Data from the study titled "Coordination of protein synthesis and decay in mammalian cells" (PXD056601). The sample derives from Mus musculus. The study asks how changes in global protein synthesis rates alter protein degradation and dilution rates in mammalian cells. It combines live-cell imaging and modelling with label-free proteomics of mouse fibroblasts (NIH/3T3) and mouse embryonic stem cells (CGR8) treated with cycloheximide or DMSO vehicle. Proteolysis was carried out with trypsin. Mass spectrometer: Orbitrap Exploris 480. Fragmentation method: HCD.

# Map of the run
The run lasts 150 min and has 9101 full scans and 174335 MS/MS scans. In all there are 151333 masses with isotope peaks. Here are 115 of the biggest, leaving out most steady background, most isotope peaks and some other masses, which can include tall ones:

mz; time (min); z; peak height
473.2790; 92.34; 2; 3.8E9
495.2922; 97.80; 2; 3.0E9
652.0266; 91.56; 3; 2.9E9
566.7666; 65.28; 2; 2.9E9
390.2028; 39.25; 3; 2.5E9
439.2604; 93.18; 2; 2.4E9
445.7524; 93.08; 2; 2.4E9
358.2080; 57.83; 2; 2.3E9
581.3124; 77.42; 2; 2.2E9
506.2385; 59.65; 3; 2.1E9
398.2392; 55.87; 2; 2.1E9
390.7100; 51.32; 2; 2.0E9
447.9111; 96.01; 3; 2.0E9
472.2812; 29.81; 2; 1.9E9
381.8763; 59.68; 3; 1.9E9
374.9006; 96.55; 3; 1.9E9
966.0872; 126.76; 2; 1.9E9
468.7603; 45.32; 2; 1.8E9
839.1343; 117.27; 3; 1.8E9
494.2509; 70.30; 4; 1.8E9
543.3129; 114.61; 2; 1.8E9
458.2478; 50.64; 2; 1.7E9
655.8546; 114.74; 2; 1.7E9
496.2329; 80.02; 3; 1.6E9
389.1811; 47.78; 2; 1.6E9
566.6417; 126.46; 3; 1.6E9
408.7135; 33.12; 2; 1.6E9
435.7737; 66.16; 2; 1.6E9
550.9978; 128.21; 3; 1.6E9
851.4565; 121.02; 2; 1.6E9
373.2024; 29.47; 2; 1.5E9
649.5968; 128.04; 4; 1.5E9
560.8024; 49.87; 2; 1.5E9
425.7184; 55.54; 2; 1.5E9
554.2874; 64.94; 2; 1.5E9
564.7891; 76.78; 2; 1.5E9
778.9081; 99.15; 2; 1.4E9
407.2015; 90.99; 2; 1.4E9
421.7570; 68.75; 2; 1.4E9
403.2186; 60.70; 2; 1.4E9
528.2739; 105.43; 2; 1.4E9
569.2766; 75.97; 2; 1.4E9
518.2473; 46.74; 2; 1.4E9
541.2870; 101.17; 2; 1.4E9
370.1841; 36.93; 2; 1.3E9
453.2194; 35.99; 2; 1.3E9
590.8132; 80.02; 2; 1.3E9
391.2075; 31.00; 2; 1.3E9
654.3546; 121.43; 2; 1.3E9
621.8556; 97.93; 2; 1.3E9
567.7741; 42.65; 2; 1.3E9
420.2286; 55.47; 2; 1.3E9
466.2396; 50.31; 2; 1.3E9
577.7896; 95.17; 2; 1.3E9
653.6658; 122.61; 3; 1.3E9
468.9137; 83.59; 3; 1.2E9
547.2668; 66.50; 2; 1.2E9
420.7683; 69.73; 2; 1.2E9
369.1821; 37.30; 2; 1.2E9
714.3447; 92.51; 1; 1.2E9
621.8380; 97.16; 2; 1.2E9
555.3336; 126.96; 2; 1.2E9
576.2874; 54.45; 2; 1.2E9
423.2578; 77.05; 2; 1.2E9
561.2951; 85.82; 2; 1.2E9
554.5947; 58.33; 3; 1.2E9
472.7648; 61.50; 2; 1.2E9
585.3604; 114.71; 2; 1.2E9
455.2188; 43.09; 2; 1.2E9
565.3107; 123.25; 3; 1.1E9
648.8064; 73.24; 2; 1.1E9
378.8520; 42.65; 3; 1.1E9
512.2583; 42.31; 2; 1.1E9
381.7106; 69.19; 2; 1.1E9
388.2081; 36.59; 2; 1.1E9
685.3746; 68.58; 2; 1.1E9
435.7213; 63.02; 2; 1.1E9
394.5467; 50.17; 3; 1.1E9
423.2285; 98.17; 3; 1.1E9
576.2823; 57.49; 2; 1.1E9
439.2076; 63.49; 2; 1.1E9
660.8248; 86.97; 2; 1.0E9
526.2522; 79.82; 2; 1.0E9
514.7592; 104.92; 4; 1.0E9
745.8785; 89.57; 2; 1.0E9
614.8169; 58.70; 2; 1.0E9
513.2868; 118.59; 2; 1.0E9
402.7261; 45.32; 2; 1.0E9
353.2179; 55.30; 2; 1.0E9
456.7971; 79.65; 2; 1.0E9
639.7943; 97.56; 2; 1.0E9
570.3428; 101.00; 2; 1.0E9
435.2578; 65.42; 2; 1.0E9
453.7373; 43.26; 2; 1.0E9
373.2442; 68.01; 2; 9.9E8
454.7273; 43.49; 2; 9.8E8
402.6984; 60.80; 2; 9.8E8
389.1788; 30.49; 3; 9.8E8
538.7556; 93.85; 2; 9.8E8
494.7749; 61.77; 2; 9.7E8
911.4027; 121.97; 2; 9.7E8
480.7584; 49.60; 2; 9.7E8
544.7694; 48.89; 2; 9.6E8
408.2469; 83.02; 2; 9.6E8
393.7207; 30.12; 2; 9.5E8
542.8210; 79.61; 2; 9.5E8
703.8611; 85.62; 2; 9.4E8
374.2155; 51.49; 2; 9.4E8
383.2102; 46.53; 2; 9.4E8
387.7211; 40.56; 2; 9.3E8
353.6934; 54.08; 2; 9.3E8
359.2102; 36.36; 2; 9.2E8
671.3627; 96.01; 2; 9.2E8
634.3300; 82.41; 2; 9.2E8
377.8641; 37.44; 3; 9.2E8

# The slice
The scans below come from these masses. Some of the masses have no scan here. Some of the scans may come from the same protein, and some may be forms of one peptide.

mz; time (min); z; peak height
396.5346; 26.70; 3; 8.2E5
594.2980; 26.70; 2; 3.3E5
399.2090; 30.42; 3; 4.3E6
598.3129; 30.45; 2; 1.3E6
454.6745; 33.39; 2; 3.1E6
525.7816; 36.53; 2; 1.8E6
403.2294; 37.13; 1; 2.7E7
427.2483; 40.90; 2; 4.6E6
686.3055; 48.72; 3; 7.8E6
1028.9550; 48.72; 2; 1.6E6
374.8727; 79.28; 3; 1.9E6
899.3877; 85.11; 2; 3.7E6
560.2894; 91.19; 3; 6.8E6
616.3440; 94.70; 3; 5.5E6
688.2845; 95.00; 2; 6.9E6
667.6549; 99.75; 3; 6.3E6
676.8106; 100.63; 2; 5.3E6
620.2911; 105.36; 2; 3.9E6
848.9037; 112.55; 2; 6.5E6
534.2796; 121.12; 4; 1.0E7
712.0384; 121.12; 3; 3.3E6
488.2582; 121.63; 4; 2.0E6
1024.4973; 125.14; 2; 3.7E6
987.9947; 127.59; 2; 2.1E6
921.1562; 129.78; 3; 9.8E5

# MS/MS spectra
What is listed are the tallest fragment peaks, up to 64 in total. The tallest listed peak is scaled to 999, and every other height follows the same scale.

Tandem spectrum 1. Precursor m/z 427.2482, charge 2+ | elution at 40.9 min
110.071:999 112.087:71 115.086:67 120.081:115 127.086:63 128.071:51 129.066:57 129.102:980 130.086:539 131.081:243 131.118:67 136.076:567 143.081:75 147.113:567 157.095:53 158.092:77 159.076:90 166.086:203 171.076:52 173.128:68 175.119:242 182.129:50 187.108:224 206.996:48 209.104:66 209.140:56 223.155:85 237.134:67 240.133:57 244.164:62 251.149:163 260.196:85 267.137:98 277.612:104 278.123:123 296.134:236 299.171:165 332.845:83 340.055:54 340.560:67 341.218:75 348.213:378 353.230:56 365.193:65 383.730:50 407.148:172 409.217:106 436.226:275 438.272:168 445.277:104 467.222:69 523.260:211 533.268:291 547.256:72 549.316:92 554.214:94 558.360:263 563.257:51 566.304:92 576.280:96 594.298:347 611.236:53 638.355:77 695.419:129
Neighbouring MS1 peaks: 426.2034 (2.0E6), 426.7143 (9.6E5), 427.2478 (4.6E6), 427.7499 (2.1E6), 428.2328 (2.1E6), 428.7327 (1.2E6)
Labelled peaks: {"147.113": "y1+", "260.196": "y2+", "445.277": "y4+", "558.360": "y5+", "695.419": "y6+", "348.213": "y6++", "383.730": "y7++", "159.076": "b2+", "296.134": "b3+", "409.217": "b4+", "523.260": "b5+", "594.298": "b6+", "129.102": "y1-H2O+", "130.086": "y1-NH3+", "278.123": "b3-H2O+", "131.081": "a2+", "566.304": "a6+", "209.104": "internal-AH", "223.155": "internal-HL-CO", "251.149": "internal-HL", "299.171": "internal-LNA", "365.193": "internal-HLN", "436.226": "internal-AHLN", "110.071": "imm(H)"}
Suggested sequence: SAHLNALK
Certainty: 0.99
Close rivals: none found
Protein: Condensin complex subunit 1 (Ncapd2, Q8K2Z4)

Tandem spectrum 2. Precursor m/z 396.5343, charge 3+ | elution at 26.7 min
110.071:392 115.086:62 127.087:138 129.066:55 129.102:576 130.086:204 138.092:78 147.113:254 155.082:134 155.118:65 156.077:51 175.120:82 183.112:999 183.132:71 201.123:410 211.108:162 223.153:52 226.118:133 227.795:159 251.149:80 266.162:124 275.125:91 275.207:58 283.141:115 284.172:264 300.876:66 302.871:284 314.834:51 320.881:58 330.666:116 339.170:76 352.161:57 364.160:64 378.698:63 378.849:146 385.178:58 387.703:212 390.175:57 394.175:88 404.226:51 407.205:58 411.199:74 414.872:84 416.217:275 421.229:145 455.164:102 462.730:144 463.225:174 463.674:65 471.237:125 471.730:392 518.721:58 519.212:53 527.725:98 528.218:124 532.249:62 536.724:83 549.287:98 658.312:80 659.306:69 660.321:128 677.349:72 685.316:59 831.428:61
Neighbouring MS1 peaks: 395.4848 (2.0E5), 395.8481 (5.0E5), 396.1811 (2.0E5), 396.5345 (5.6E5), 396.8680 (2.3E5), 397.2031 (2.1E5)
Labelled peaks: {"147.113": "y1+", "284.172": "y2+", "421.229": "y3+", "549.287": "y4+", "677.349": "y5+", "387.703": "y6++", "831.428": "y7+", "416.217": "y7++", "129.102": "y1-H2O+", "130.086": "y1-NH3+", "266.162": "y2-H2O+", "660.321": "y5-NH3+", "330.666": "y5-NH3++", "471.730": "y8-NH3++", "211.108": "b2-H2O+", "339.170": "b3-H2O+", "201.123": "a2+", "283.141": "internal-QGP", "411.199": "internal-QGPQ", "110.071": "imm(H)"}
Suggested sequence: EVQGPQQHHK
Certainty: 0.99
Close rivals: none found
Protein: Pseudouridylate synthase RPUSD4, mitochondrial (Rpusd4, Q9CWX4)

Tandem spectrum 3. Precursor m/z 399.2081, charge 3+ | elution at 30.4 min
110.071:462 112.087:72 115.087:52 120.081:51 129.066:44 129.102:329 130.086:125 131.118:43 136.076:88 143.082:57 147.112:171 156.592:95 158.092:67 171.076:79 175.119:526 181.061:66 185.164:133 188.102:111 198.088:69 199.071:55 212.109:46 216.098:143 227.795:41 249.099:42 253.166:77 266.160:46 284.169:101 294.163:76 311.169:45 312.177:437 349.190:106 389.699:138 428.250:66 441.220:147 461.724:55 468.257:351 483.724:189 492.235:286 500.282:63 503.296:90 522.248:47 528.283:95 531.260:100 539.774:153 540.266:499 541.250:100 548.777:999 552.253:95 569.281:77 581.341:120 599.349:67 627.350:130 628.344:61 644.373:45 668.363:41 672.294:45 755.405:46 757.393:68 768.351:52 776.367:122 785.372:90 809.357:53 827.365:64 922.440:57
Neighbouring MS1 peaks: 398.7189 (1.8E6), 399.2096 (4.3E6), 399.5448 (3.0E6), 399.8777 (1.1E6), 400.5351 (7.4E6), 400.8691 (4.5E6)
Labelled peaks: {"175.119": "y1+", "312.177": "y2+", "156.592": "y2++", "441.220": "y3+", "569.281": "y4+", "827.365": "y6+", "492.235": "y7++", "548.777": "y8++", "627.350": "b5+", "755.405": "b6+", "158.092": "y1-NH3+", "212.109": "y3-H2O++", "552.253": "y4-NH3+", "809.357": "y6-H2O+", "483.724": "y7-NH3++", "539.774": "y8-H2O++", "540.266": "y8-NH3++", "185.164": "a2+", "599.349": "a5+", "110.071": "imm(H)", "112.087": "imm(R-NH3)"}
Suggested sequence: VLREEQEHR
Certainty: 0.90
Close rivals: none found
Protein: Condensin complex subunit 1 (Ncapd2, Q8K2Z4)

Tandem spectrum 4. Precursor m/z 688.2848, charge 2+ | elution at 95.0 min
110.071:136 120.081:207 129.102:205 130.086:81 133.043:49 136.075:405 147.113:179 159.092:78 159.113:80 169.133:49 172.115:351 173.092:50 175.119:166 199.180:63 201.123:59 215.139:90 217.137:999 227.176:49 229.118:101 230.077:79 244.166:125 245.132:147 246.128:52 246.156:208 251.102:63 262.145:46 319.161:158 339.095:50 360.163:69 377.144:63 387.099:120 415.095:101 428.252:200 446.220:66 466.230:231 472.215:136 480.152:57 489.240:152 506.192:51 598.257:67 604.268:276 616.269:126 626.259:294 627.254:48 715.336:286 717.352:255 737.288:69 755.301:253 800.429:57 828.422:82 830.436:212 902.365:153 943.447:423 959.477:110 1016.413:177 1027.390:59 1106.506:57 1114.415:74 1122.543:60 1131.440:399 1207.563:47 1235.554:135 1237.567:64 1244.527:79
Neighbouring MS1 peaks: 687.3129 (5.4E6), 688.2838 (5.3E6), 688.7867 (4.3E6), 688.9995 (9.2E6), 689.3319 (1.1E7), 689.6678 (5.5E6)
Labelled peaks: {"147.113": "y1+", "319.161": "y3+", "466.230": "y4+", "626.259": "y5+", "755.301": "y6+", "902.365": "y7+", "1016.413": "y8+", "1131.440": "y9+", "1244.527": "y10+", "245.132": "b2+", "360.163": "b3+", "129.102": "y1-H2O+", "130.086": "y1-NH3+", "737.288": "y6-H2O+", "217.137": "a2+", "377.144": "internal-DNF", "480.152": "internal-C(cam)FGD", "120.081": "imm(F)", "133.043": "imm(C(cam))"}
Suggested sequence: MLDNFEC(cam)FGDK
Certainty: 0.99
Close rivals: none found
Protein: Condensin complex subunit 1 (Ncapd2, Q8K2Z4)
Another precursor seems to contribute: RAEDGSVIDYELIDQDAR [z=3] - y1+ 175.119, y2+ 246.156, b4+ 472.215, y4+ 489.240, y5+ 604.268, b6+ 616.269, b7+ 715.336, y6+ 717.352, b8+ 828.422, y7+ 830.436, b9+ 943.447, y8+ 959.477, b10+ 1106.506, y9+ 1122.543, b11+ 1235.554, y10+ 1237.567

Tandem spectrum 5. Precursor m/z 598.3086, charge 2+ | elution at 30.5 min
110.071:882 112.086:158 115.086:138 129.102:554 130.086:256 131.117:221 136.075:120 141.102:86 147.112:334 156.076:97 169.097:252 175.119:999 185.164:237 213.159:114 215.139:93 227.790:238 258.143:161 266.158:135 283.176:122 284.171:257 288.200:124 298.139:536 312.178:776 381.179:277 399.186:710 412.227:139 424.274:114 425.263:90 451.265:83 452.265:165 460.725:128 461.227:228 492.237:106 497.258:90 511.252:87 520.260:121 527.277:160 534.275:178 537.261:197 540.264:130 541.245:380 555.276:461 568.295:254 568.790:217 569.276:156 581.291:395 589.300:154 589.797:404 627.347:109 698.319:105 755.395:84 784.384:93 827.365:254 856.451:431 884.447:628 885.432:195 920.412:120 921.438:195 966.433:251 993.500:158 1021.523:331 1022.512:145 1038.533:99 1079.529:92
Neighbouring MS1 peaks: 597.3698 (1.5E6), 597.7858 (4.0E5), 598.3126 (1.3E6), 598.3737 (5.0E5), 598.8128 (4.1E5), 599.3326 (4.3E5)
Same neutral mass as scan 3, in a different charge state and at about the same time. Shared peaks include that scan's b5+, b6+, y1+, y2+, y4+, y6+ and y7++.
Labelled peaks: {"175.119": "y1+", "312.178": "y2+", "569.276": "y4+", "698.319": "y5+", "827.365": "y6+", "492.237": "y7++", "213.159": "b2+", "627.347": "b5+", "755.395": "b6+", "884.447": "b7+", "511.252": "b8++", "966.433": "y7-NH3+", "1079.529": "y8-NH3+", "540.264": "y8-NH3++", "185.164": "a2+", "856.451": "a7+", "589.300": "precursor-H2O++", "589.797": "precursor-NH3++", "110.071": "imm(H)", "112.086": "imm(R-NH3)"}
Suggested sequence: VLREEQEHR
Certainty: 0.90
Close rivals: none found
Protein: Condensin complex subunit 1 (Ncapd2, Q8K2Z4)

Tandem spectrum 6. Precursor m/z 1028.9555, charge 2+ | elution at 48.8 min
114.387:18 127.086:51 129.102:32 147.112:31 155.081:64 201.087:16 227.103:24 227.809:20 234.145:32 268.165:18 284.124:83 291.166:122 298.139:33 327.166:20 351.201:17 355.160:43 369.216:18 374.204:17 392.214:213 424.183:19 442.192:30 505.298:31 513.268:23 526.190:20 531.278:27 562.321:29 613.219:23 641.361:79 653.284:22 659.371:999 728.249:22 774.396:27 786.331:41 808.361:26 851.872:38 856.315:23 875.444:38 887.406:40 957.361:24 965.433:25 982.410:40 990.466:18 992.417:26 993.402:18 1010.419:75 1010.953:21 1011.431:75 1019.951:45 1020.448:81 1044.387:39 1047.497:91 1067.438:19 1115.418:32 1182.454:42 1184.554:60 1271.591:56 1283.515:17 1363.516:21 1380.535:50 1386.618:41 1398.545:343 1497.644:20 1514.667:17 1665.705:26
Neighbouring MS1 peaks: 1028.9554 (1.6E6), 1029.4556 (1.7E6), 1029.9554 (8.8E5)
Labelled peaks: {"147.112": "y1+", "234.145": "y2+", "291.166": "y3+", "392.214": "y4+", "505.298": "y5+", "562.321": "y6+", "659.371": "y7+", "774.396": "y8+", "875.444": "y9+", "990.466": "y10+", "1047.497": "y11+", "1184.554": "y12+", "1271.591": "y13+", "1386.618": "y14+", "1514.667": "y15+", "808.361": "y16++", "851.872": "y17++", "887.406": "y18++", "155.081": "b2+", "284.124": "b3+", "355.160": "b4+", "442.192": "b5+", "786.331": "b8+", "1010.419": "b10+", "1067.438": "b11+", "1182.454": "b12+", "1283.515": "b13+", "1398.545": "b14+", "1665.705": "b17+", "129.102": "y1-H2O+", "374.204": "y4-H2O+", "641.361": "y7-H2O+", "1497.644": "y15-NH3+", "424.183": "b5-H2O+", "653.284": "b7-H2O+", "992.417": "b10-H2O+", "993.402": "b10-NH3+", "1380.535": "b14-H2O+", "127.086": "a2+", "327.166": "a4+", "1019.951": "precursor-H2O++", "1020.448": "precursor-NH3++", "201.087": "internal-EA", "227.103": "internal-PE", "268.165": "internal-PGL", "298.139": "internal-PEA", "369.216": "internal-PGLT", "513.268": "internal-PGLTGS", "1011.431": "b10+ isotope"}
Suggested sequence: GPEASTQDSHGDTDPGLTGSK
Certainty: 0.99
Close rivals: none found
Protein: Condensin complex subunit 1 (Ncapd2, Q8K2Z4)

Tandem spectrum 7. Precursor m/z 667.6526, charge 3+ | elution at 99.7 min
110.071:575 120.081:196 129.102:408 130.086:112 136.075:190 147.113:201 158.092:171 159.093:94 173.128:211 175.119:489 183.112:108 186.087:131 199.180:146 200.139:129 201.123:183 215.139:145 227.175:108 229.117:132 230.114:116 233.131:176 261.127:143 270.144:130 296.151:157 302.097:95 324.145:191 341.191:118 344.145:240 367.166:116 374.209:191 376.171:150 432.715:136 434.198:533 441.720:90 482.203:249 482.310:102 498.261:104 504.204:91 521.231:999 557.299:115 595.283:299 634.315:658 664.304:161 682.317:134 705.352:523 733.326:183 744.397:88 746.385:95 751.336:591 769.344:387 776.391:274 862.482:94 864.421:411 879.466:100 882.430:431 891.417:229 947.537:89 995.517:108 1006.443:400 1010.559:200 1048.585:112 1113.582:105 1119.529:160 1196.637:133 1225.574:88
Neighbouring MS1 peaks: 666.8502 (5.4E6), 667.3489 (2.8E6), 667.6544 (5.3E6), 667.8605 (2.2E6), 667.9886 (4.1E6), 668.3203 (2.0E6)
Labelled peaks: {"175.119": "y1+", "434.198": "y4+", "521.231": "y5+", "634.315": "y6+", "705.352": "y7+", "776.391": "y8+", "891.417": "y9+", "1006.443": "y10+", "1119.529": "y11+", "482.203": "b4+", "595.283": "b5+", "682.317": "b6+", "769.344": "b7+", "882.430": "b8+", "441.720": "b8++", "995.517": "b9+", "498.261": "b9++", "1225.574": "b11+", "158.092": "y1-NH3+", "504.204": "y5-NH3+", "664.304": "b6-H2O+", "751.336": "b7-H2O+", "376.171": "b7-H2O++", "864.421": "b8-H2O+", "432.715": "b8-H2O++", "173.128": "internal-LS-CO", "183.112": "internal-LS-H2O", "199.180": "internal-IL-CO", "201.123": "internal-LS", "227.175": "internal-IL", "229.117": "internal-LD", "302.097": "internal-DDA", "344.145": "internal-LDD", "110.071": "imm(H)"}
Suggested sequence: HSQELSSILDDAALSGSDR
Certainty: 0.99
Close rivals: none found
Protein: Condensin complex subunit 1 (Ncapd2, Q8K2Z4)

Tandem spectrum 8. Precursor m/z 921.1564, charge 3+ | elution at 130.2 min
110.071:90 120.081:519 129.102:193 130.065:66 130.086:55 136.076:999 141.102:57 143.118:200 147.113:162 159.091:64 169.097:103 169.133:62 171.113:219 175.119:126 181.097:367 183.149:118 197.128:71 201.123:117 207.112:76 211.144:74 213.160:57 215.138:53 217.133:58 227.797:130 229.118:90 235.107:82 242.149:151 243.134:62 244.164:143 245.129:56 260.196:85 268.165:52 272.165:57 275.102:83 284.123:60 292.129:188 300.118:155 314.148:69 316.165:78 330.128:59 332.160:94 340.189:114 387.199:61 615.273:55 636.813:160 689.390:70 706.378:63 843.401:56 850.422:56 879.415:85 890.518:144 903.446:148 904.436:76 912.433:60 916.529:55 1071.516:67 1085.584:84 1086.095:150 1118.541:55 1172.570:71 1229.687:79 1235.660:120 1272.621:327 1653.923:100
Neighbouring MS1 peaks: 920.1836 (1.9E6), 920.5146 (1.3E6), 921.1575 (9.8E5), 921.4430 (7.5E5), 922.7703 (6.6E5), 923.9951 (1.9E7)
Labelled peaks: {"175.119": "y1+", "689.390": "y7+", "1118.541": "y11+", "1272.621": "y13+", "636.813": "y13++", "706.378": "b7+", "890.518": "b9+", "1229.687": "b12+", "242.149": "internal-GIA", "268.165": "internal-LPG", "284.123": "internal-PGE", "340.189": "internal-PLE", "110.071": "imm(H)", "120.081": "imm(F)"}
Suggested sequence: DHLIGIGIAPLEFLPGENADSLGLSGR
Certainty: 0.90
Close rivals: none found
Protein: Iron-responsive element-binding protein 2 (Ireb2, Q811J3)

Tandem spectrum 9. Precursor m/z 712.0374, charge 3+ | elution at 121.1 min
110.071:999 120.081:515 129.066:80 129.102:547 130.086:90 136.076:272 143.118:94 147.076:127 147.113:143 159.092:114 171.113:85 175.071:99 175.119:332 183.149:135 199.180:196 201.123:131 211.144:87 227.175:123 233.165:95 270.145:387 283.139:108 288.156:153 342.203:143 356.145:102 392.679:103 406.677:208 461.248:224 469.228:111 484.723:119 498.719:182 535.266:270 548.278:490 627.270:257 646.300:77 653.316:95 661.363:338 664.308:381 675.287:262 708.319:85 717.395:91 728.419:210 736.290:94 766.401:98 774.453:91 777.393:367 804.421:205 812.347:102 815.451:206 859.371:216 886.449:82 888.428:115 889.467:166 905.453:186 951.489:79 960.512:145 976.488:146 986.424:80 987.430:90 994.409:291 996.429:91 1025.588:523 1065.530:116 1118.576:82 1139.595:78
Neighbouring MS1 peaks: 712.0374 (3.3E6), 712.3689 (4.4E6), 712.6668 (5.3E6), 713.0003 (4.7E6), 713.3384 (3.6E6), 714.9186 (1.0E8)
Labelled peaks: {"147.113": "y1+", "728.419": "y6+", "815.451": "y7+", "1025.588": "y9+", "859.371": "b7+", "996.429": "b8+", "498.719": "b8++", "129.102": "y1-H2O+", "130.086": "y1-NH3+", "356.145": "internal-PEE", "469.228": "internal-PEEL", "653.316": "internal-PLSPEE", "110.071": "imm(H)", "120.081": "imm(F)"}
Suggested sequence: SPHNFEFHLPLSPEELLK
Certainty: 0.90
Close rivals: none found
Protein: Condensin complex subunit 1 (Ncapd2, Q8K2Z4)

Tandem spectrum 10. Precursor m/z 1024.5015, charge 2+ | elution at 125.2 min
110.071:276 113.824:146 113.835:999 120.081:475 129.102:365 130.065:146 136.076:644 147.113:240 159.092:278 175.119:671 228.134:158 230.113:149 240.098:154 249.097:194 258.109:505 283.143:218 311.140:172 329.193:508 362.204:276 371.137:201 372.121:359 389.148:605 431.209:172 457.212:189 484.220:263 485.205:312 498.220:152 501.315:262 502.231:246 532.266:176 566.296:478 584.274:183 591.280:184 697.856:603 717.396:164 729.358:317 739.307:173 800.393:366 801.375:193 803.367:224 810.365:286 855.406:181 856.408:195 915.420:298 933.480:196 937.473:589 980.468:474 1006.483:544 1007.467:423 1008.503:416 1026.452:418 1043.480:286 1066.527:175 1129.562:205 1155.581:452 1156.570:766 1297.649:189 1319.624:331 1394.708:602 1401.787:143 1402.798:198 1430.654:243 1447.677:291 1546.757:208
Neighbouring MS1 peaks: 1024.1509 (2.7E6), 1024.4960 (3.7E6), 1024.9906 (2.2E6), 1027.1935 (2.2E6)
Labelled peaks: {"147.113": "y1+", "362.204": "y3+", "566.296": "y5+", "800.393": "y7+", "915.420": "y8+", "1043.480": "y9+", "1156.570": "y10+", "1447.677": "y12+", "1546.757": "y13+", "258.109": "b2+", "389.148": "b3+", "502.231": "b4+", "729.358": "b6+", "1319.624": "b11+", "129.102": "y1-H2O+", "1026.452": "y9-NH3+", "1430.654": "y12-NH3+", "240.098": "b2-H2O+", "371.137": "b3-H2O+", "372.121": "b3-NH3+", "484.220": "b4-H2O+", "485.205": "b4-NH3+", "584.274": "b5-NH3+", "230.113": "a2+", "228.134": "internal-VQ", "120.081": "imm(F)", "136.076": "imm(Y)"}
Suggested sequence: QEMLVQYLQDAYGFSQK
Certainty: 0.90
Close rivals: none found
Protein: Condensin complex subunit 1 (Ncapd2, Q8K2Z4)

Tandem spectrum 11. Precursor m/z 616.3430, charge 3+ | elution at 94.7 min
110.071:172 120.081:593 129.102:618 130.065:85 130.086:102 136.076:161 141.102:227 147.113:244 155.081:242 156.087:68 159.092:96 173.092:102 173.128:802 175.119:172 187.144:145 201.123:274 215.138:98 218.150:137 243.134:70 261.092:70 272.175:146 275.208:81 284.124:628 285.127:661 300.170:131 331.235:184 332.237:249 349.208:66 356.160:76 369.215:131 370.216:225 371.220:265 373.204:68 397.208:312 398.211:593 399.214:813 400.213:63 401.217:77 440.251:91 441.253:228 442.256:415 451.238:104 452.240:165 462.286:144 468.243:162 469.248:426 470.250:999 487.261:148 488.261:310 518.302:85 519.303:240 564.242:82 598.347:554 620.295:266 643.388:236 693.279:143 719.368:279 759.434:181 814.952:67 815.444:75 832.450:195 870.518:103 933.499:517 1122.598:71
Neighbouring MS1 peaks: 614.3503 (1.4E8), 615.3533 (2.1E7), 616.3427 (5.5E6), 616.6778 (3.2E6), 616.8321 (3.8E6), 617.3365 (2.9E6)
Labelled peaks: {"147.113": "y1+", "275.208": "y2+", "1122.598": "y9+", "759.434": "y13++", "201.123": "b2+", "129.102": "y1-H2O+", "130.086": "y1-NH3+", "814.952": "y14-H2O++", "815.444": "y14-NH3++", "173.128": "a2+", "120.081": "imm(F)"}
Suggested sequence: SIEPGLKEDTLEFLKK
Certainty: 0.90
Close rivals: none found
Protein: Condensin complex subunit 1 (Ncapd2, Q8K2Z4)
Another precursor seems to contribute: LWTLVSEQTR [z=2] - y1+ 175.119, b2+ 300.170, b3+ 401.217, y5+ 620.295, y6+ 719.368, y7+ 832.450, y8+ 933.499

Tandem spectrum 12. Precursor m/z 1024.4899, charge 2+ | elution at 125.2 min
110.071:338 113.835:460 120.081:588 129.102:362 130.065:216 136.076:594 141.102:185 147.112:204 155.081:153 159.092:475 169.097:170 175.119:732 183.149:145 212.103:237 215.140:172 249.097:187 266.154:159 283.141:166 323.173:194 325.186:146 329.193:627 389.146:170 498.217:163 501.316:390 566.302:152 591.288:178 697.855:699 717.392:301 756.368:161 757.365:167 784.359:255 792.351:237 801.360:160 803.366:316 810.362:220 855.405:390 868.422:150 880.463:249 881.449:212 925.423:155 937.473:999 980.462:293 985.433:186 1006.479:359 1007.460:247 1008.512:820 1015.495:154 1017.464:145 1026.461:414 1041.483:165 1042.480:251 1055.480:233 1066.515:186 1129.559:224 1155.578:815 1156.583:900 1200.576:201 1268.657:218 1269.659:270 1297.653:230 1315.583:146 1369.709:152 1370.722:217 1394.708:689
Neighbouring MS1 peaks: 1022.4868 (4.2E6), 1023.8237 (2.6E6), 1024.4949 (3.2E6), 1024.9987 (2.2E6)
Same precursor as scan 10 and at about the same time. Recurring here: that scan's b3+, y1+, y5+ and y10+.
Labelled peaks: {"147.112": "y1+", "566.302": "y5+", "1156.583": "y10+", "389.146": "b3+", "129.102": "y1-H2O+", "1026.461": "y9-NH3+", "1015.495": "precursor-H2O++", "120.081": "imm(F)", "136.076": "imm(Y)"}
Suggested sequence: QEMLVQYLQDAYGFSQK
Certainty: 0.50
Close rivals: PASRTDRPGIADM(ox)SYHTR isolated at M+1 0.10
Protein: Condensin complex subunit 1 (Ncapd2, Q8K2Z4), if the peptide is right
Another precursor seems to contribute: AEPPQC(cam)TSLAWSADGQTLFAGYTDNLVR [z=3] - y1+ 175.119, y4+ 501.316, y6+ 717.392, y8+ 937.473, y9+ 1008.512, b10+ 1055.480, y10+ 1155.578, y11+ 1268.657, y12+ 1369.709

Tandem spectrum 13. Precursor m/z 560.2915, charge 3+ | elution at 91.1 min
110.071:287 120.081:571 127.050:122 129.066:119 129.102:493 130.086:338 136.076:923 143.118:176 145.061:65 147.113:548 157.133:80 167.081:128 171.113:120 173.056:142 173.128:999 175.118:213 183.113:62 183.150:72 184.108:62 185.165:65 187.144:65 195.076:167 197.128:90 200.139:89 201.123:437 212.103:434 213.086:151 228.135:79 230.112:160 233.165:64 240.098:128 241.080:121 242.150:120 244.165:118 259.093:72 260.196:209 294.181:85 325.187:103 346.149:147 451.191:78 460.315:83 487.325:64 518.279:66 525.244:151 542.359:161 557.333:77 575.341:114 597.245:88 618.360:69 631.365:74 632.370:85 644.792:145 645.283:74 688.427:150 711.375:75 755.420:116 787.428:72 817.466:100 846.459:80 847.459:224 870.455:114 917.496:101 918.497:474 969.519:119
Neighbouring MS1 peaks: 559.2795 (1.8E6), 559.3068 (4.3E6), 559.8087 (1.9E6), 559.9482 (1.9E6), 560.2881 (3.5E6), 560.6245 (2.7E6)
Labelled peaks: {"147.113": "y1+", "260.196": "y2+", "187.144": "y3++", "487.325": "y4+", "244.165": "y4++", "618.360": "y5+", "755.420": "y6+", "870.455": "y7+", "969.519": "y8+", "711.375": "y12++", "129.102": "y1-H2O+", "130.086": "y1-NH3+", "240.098": "b2-H2O+", "241.080": "b2-NH3+", "451.191": "b4-H2O+", "644.792": "b11-H2O++", "645.283": "b11-NH3++", "230.112": "a2+", "325.187": "internal-PNL", "110.071": "imm(H)"}
Suggested sequence: QEPNLQVDHMNLLK
Certainty: 0.99
Close rivals: none found
Protein: Nucleobindin-1 (Nucb1, Q02819)
Another precursor seems to contribute: GDEELDSLIK [z=2] - b2+ 173.056, y4+ 460.315, y5+ 575.341, y6+ 688.427, y7+ 817.466

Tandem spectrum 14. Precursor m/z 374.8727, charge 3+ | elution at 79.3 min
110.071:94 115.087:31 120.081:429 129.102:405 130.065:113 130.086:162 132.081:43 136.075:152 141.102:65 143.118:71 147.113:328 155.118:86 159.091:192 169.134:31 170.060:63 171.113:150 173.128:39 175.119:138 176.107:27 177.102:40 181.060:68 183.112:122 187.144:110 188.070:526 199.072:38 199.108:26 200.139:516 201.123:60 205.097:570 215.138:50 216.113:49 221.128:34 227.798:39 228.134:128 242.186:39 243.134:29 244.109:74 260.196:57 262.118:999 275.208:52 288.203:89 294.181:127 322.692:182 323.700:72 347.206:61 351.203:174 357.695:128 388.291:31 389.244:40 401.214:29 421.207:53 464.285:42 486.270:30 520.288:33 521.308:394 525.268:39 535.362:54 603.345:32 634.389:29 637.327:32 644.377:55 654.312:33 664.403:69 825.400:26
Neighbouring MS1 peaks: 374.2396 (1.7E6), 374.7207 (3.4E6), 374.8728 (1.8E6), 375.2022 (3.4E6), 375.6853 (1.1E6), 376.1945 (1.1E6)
Labelled peaks: {"147.113": "y1+", "275.208": "y2+", "388.291": "y3+", "535.362": "y4+", "664.403": "y5+", "389.244": "y6++", "129.102": "y1-H2O+", "130.086": "y1-NH3+", "323.700": "y5-H2O++", "120.081": "imm(F)"}
Suggested sequence: EDTLEFLKK
Certainty: 0.99
Close rivals: none found
Protein: Condensin complex subunit 1 (Ncapd2, Q8K2Z4)

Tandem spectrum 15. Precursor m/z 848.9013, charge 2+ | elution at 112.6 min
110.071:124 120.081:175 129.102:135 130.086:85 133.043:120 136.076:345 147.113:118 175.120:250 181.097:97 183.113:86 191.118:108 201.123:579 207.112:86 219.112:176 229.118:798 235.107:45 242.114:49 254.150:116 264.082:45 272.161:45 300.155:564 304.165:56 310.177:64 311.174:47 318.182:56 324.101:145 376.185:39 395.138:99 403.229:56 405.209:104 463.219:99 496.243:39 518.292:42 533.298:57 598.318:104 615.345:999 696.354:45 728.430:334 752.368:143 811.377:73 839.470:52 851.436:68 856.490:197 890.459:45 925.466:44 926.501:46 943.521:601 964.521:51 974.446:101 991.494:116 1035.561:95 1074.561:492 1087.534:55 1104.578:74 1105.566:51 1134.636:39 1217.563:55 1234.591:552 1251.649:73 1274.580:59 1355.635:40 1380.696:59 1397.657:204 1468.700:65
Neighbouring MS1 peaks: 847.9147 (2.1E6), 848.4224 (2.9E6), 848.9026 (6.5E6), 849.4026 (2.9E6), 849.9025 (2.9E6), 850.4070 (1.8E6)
Labelled peaks: {"175.120": "y1+", "304.165": "y2+", "405.209": "y3+", "518.292": "y4+", "615.345": "y5+", "728.430": "y6+", "856.490": "y7+", "943.521": "y8+", "1074.561": "y9+", "1234.591": "y10+", "1397.657": "y11+", "1468.700": "y12+", "229.118": "b2+", "300.155": "b3+", "463.219": "b4+", "598.318": "y5-NH3+", "839.470": "y7-NH3+", "926.501": "y8-NH3+", "1217.563": "y10-NH3+", "1274.580": "b11-H2O+", "201.123": "a2+", "272.161": "a3+", "207.112": "internal-AY-CO", "235.107": "internal-AY", "324.101": "internal-YC(cam)", "395.138": "internal-AYC(cam)", "133.043": "imm(C(cam))", "136.076": "imm(Y)"}
Suggested sequence: DLAYC(cam)MSQLPLTER
Certainty: 0.99
Close rivals: none found
Protein: Condensin complex subunit 1 (Ncapd2, Q8K2Z4)
Another precursor seems to contribute: AFVEFLTDEIKEEK [z=2] - y1+ 147.113, b2+ 219.112, b3+ 318.182, y8+ 991.494, y9+ 1104.578, y10+ 1251.649, y11+ 1380.696

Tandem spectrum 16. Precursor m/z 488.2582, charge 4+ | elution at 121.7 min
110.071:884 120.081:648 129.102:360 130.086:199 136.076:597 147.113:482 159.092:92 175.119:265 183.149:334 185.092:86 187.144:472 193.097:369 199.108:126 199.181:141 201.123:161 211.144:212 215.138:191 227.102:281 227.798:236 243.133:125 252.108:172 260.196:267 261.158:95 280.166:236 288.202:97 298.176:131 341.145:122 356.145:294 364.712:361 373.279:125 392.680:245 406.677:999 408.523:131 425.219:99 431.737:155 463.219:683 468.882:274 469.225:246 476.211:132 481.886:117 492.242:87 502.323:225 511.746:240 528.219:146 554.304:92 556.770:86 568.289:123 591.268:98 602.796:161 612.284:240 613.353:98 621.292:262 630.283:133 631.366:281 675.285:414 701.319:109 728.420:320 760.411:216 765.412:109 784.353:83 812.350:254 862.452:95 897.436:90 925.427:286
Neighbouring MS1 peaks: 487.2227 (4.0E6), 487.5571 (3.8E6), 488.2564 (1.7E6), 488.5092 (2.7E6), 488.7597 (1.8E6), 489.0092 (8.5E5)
Relative to scan 9, this peptide measures about 184.09 Da lighter. Shared peaks include that scan's y1+ and y6+. Moved by the same mass, divided by the ion's charge: that scan's b7+ to 675.285 (b5+ here), b8+ to 812.350 (b6+ here), b8++ to 406.677 (b6++ here), y7+ to 631.366 (y5+ here).
Labelled peaks: {"147.113": "y1+", "260.196": "y2+", "373.279": "y3+", "187.144": "y3++", "502.323": "y4+", "631.366": "y5+", "728.420": "y6+", "364.712": "y6++", "252.108": "b2+", "528.219": "b4+", "675.285": "b5+", "812.350": "b6+", "406.677": "b6++", "925.427": "b7+", "463.219": "b7++", "511.746": "b8++", "568.289": "b9++", "129.102": "y1-H2O+", "130.086": "y1-NH3+", "613.353": "y5-H2O+", "602.796": "b10-H2O++", "784.353": "a6+", "897.436": "a7+", "183.149": "internal-LP-CO", "185.092": "internal-SP", "199.108": "internal-PE-CO", "201.123": "internal-LS", "211.144": "internal-LP", "215.138": "internal-EL-CO", "227.102": "internal-PE", "243.133": "internal-EL", "280.166": "internal-PLS-H2O", "298.176": "internal-PLS", "356.145": "internal-PEE", "469.225": "internal-PEEL", "110.071": "imm(H)", "120.081": "imm(F)"}
Suggested sequence: HNFEFHLPLSPEELLK
Certainty: 0.99
Close rivals: none found
Protein: Condensin complex subunit 1 (Ncapd2, Q8K2Z4)

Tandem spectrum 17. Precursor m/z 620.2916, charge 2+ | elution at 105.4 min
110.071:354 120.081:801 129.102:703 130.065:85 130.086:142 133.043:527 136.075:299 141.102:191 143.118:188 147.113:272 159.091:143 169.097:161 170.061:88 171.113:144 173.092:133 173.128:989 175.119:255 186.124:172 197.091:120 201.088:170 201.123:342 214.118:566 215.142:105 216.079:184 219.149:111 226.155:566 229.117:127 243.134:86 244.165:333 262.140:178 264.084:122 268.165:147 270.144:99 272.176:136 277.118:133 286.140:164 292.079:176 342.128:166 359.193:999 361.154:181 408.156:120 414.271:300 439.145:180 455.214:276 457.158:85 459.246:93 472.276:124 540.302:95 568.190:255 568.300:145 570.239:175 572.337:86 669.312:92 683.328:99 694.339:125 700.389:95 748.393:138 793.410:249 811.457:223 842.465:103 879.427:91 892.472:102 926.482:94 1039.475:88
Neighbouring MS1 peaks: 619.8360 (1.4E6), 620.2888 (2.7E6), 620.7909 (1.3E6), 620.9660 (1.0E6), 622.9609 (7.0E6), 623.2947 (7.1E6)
Labelled peaks: {"262.140": "y2+", "359.193": "y3+", "472.276": "y4+", "748.393": "y6+", "879.427": "y7+", "201.123": "b2+", "361.154": "b3+", "173.128": "a2+", "408.156": "internal-MFE", "439.145": "internal-C(cam)MF", "568.190": "internal-C(cam)MFE", "120.081": "imm(F)", "133.043": "imm(C(cam))"}
Suggested sequence: SLC(cam)MFEIPKD
Certainty: 0.99
Close rivals: none found
Protein: Mediator of RNA polymerase II transcription subunit 9 (Med9, Q8VCS6)

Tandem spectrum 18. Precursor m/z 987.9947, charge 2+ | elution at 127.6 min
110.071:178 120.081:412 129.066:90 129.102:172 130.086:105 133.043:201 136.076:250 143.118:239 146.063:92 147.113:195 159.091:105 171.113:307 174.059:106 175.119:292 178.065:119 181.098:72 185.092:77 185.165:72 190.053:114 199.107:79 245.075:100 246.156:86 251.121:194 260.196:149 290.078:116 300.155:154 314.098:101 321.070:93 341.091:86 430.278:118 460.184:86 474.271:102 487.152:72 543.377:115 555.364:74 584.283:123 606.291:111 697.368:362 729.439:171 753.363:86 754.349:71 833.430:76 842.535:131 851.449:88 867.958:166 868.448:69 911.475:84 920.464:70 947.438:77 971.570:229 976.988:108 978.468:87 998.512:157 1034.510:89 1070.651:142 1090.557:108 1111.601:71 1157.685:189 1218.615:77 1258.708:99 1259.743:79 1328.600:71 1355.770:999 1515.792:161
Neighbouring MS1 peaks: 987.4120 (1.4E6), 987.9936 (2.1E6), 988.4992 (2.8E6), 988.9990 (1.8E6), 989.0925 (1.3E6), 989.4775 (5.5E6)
Labelled peaks: {"175.119": "y1+", "246.156": "y2+", "430.278": "y4+", "729.439": "y6+", "842.535": "y7+", "971.570": "y8+", "1070.651": "y9+", "1258.708": "y11+", "1355.770": "y12+", "1515.792": "y13+", "171.113": "b2+", "300.155": "b3+", "460.184": "b4+", "143.118": "a2+", "133.043": "imm(C(cam))", "159.091": "imm(W)"}
Suggested sequence: AVEC(cam)C(cam)PTSVELWLALAR
Certainty: 0.99
Close rivals: none found
Protein: Pre-mRNA-processing factor 6 (Prpf6, Q91YR7)

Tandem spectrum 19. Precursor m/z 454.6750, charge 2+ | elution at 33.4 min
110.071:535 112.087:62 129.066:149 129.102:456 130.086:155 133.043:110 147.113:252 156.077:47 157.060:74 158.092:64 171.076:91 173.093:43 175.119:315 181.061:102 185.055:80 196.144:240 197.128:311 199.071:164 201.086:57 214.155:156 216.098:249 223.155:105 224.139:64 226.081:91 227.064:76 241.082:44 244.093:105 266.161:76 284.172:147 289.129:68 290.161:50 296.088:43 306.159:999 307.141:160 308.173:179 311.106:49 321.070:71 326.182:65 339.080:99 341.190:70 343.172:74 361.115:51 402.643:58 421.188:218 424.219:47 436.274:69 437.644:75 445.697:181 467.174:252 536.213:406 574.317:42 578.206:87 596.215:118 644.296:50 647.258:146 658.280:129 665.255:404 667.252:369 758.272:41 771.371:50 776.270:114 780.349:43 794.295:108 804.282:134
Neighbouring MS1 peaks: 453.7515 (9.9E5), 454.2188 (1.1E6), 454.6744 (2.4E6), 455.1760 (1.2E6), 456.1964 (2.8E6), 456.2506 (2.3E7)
Labelled peaks: {"175.119": "y1+", "306.159": "y2+", "421.188": "y3+", "536.213": "y4+", "665.255": "y5+", "794.295": "y6+", "244.093": "b2+", "158.092": "y1-NH3+", "289.129": "y2-NH3+", "226.081": "b2-H2O+", "227.064": "b2-NH3+", "216.098": "a2+", "112.087": "imm(R-NH3)"}
Suggested sequence: NEEDDMR
Certainty: 0.99
Close rivals: none found
Protein: Nucleobindin-1 (Nucb1, Q02819)

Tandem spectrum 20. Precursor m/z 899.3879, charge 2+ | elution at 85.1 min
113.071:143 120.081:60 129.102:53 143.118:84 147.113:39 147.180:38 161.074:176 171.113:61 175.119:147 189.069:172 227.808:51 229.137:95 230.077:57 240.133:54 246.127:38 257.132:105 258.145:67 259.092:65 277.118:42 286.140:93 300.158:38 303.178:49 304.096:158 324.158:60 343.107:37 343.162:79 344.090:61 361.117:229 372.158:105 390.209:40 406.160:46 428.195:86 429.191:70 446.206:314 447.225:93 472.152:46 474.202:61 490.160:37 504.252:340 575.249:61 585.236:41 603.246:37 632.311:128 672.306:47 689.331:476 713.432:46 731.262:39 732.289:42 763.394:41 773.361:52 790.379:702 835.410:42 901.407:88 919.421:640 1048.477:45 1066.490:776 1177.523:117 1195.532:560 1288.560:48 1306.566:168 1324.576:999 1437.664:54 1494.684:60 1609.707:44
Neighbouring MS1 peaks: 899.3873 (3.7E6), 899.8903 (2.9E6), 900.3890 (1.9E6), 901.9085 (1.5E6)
Labelled peaks: {"175.119": "y1+", "303.178": "y2+", "390.209": "y3+", "504.252": "y5+", "632.311": "y6+", "689.331": "y7+", "790.379": "y8+", "919.421": "y9+", "1066.490": "y10+", "1195.532": "y11+", "1324.576": "y12+", "1437.664": "y13+", "1494.684": "y14+", "1609.707": "y15+", "189.069": "b2+", "304.096": "b3+", "361.117": "b4+", "474.202": "b5+", "603.246": "b6+", "732.289": "b7+", "672.306": "y7-NH3+", "901.407": "y9-H2O+", "1048.477": "y10-H2O+", "1177.523": "y11-H2O+", "1306.566": "y12-H2O+", "343.107": "b4-H2O+", "585.236": "b6-H2O+", "161.074": "a2+", "446.206": "a5+", "575.249": "a6+", "143.118": "internal-GI-CO", "171.113": "internal-GI", "259.092": "internal-EE", "277.118": "internal-EF", "286.140": "internal-DGI", "300.158": "internal-GIE", "406.160": "internal-EEF", "120.081": "imm(F)"}
Suggested sequence: GMDGIEEFETGQGGSQR
Certainty: 0.99
Close rivals: none found
Protein: Condensin complex subunit 1 (Ncapd2, Q8K2Z4)

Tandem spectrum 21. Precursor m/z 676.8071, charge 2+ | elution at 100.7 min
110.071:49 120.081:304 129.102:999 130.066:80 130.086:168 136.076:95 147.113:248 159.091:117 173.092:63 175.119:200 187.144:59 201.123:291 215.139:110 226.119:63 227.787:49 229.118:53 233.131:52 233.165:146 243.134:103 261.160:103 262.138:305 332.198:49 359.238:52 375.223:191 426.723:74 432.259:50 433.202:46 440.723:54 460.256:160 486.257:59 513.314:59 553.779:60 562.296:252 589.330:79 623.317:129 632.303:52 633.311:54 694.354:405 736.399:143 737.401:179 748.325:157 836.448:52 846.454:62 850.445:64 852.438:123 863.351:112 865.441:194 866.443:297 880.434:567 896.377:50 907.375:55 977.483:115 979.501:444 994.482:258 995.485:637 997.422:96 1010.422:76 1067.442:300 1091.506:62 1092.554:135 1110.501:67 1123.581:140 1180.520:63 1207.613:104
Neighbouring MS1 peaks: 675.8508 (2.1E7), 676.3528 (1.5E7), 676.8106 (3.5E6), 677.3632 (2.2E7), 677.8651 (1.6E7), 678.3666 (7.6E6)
Labelled peaks: {"175.119": "y1+", "433.202": "y3+", "748.325": "y5+", "863.351": "y6+", "1010.422": "y7+", "1067.442": "y8+", "1180.520": "y9+", "173.092": "b2+", "120.081": "imm(F)", "159.091": "imm(W)"}
Suggested sequence: ATLGFDWEEER
Certainty: 0.90
Close rivals: none found
Protein: Condensin complex subunit 1 (Ncapd2, Q8K2Z4)
Another precursor seems to contribute: DLKEEFTEALR [z=2] - b2+ 229.118, y3+ 359.238, b4+ 486.257, y5+ 589.330, y6+ 736.399, y7+ 865.441, y8+ 994.482

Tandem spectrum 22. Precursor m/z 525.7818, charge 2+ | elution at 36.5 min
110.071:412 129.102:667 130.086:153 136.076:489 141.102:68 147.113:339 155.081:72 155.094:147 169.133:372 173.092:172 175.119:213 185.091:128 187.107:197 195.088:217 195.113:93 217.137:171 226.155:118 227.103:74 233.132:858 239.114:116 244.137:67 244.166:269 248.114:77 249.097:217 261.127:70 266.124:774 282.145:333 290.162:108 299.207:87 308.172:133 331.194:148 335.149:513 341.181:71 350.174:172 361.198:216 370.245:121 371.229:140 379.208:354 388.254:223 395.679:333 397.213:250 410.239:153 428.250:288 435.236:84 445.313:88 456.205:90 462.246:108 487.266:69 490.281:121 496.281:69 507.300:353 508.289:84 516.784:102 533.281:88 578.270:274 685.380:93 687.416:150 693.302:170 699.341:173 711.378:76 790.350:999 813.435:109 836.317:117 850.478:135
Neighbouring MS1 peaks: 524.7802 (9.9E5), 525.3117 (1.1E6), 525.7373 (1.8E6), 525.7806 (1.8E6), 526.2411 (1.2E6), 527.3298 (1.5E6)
Labelled peaks: {"147.113": "y1+", "445.313": "y4+", "687.416": "y6+", "850.478": "y7+", "129.102": "y1-H2O+", "130.086": "y1-NH3+", "173.092": "a2+", "516.784": "precursor-H2O++", "136.076": "imm(Y)"}
Suggested sequence: EAYNQGLKK
Certainty: 0.75
Close rivals: none found
Protein: Pre-mRNA-processing factor 6 (Prpf6, Q91YR7), if the peptide is right

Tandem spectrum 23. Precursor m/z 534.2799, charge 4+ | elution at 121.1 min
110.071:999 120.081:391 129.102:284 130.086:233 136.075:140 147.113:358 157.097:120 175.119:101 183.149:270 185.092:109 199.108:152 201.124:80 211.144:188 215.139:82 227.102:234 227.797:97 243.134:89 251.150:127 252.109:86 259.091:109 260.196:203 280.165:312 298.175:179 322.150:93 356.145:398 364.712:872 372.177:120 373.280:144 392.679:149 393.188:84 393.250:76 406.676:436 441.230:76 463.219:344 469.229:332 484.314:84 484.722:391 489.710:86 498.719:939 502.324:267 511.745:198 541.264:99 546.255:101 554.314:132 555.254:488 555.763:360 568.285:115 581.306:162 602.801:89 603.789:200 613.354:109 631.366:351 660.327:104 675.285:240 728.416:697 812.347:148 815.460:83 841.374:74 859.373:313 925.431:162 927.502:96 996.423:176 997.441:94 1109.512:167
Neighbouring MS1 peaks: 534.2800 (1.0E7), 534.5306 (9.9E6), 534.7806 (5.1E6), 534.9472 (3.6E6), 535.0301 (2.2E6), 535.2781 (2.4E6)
Same neutral mass as scan 9, in a different charge state and at about the same time. Recurring here: that scan's b7+, b8+, b8++, y1+ and y6+.
Labelled peaks: {"147.113": "y1+", "260.196": "y2+", "373.280": "y3+", "502.324": "y4+", "631.366": "y5+", "728.416": "y6+", "364.712": "y6++", "185.092": "b2+", "322.150": "b3+", "859.373": "b7+", "996.423": "b8+", "498.719": "b8++", "1109.512": "b9+", "555.254": "b9++", "603.789": "b10++", "660.327": "b11++", "129.102": "y1-H2O+", "130.086": "y1-NH3+", "484.314": "y4-H2O+", "613.354": "y5-H2O+", "489.710": "b8-H2O++", "546.255": "b9-H2O++", "157.097": "a2+", "183.149": "internal-LP-CO", "199.108": "internal-PE-CO", "201.124": "internal-LS", "211.144": "internal-LP", "215.139": "internal-EL-CO", "227.102": "internal-PE", "243.134": "internal-EL", "251.150": "internal-HL", "252.109": "internal-HN", "259.091": "internal-EE", "280.165": "internal-PLS-H2O", "298.175": "internal-PLS", "356.145": "internal-PEE", "372.177": "internal-EEL", "469.229": "internal-PEEL", "110.071": "imm(H)", "120.081": "imm(F)"}
Suggested sequence: SPHNFEFHLPLSPEELLK
Certainty: 0.99
Close rivals: none found
Protein: Condensin complex subunit 1 (Ncapd2, Q8K2Z4)

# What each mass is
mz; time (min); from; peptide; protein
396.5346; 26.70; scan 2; EVQGPQQHHK; Rpusd4
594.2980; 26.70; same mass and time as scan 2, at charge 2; EVQGPQQHHK; Rpusd4
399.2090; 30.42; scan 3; VLREEQEHR; Ncapd2
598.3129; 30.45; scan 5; VLREEQEHR; Ncapd2
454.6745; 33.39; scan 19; NEEDDMR; Nucb1
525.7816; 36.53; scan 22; EAYNQGLKK (uncertain); Prpf6, if the peptide is right
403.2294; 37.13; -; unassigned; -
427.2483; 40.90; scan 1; SAHLNALK; Ncapd2
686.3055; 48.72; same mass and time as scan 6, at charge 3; GPEASTQDSHGDTDPGLTGSK; Ncapd2
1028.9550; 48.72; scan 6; GPEASTQDSHGDTDPGLTGSK; Ncapd2
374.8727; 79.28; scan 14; EDTLEFLKK; Ncapd2
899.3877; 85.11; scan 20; GMDGIEEFETGQGGSQR; Ncapd2
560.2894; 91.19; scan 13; QEPNLQVDHMNLLK; Nucb1
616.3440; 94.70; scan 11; SIEPGLKEDTLEFLKK; Ncapd2
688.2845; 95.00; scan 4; MLDNFEC(cam)FGDK; Ncapd2
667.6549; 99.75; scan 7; HSQELSSILDDAALSGSDR; Ncapd2
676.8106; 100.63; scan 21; ATLGFDWEEER; Ncapd2
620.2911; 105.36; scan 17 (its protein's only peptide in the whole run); SLC(cam)MFEIPKD; Med9 (rests on one peptide)
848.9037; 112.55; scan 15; DLAYC(cam)MSQLPLTER; Ncapd2
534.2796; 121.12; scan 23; SPHNFEFHLPLSPEELLK; Ncapd2
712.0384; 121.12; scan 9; SPHNFEFHLPLSPEELLK; Ncapd2
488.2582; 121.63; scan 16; HNFEFHLPLSPEELLK; Ncapd2
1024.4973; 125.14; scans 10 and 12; QEMLVQYLQDAYGFSQK; Ncapd2
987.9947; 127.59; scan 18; AVEC(cam)C(cam)PTSVELWLALAR; Prpf6
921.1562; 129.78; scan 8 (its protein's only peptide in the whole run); DHLIGIGIAPLEFLPGENADSLGLSGR; Ireb2 (rests on one peptide)

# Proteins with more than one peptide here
- Scans 1, 3, 4, 5, 6, 7, 9, 10, 11, 14, 15, 16, 20, 21 and 23: 13 peptides of Condensin complex subunit 1 (Ncapd2, Q8K2Z4). These scans cover residues 2-19, 72-87, 92-118, 156-166, 567-587, 607-623, 943-951, 1215-1228, 1233-1243 and 1286-1302 of its 1392 residues. Scan 12 may belong here too.
- Scans 13 and 19: 2 peptides of Nucleobindin-1 (Nucb1, Q02819). These scans cover residues 122-135 and 280-286 of its 459 residues.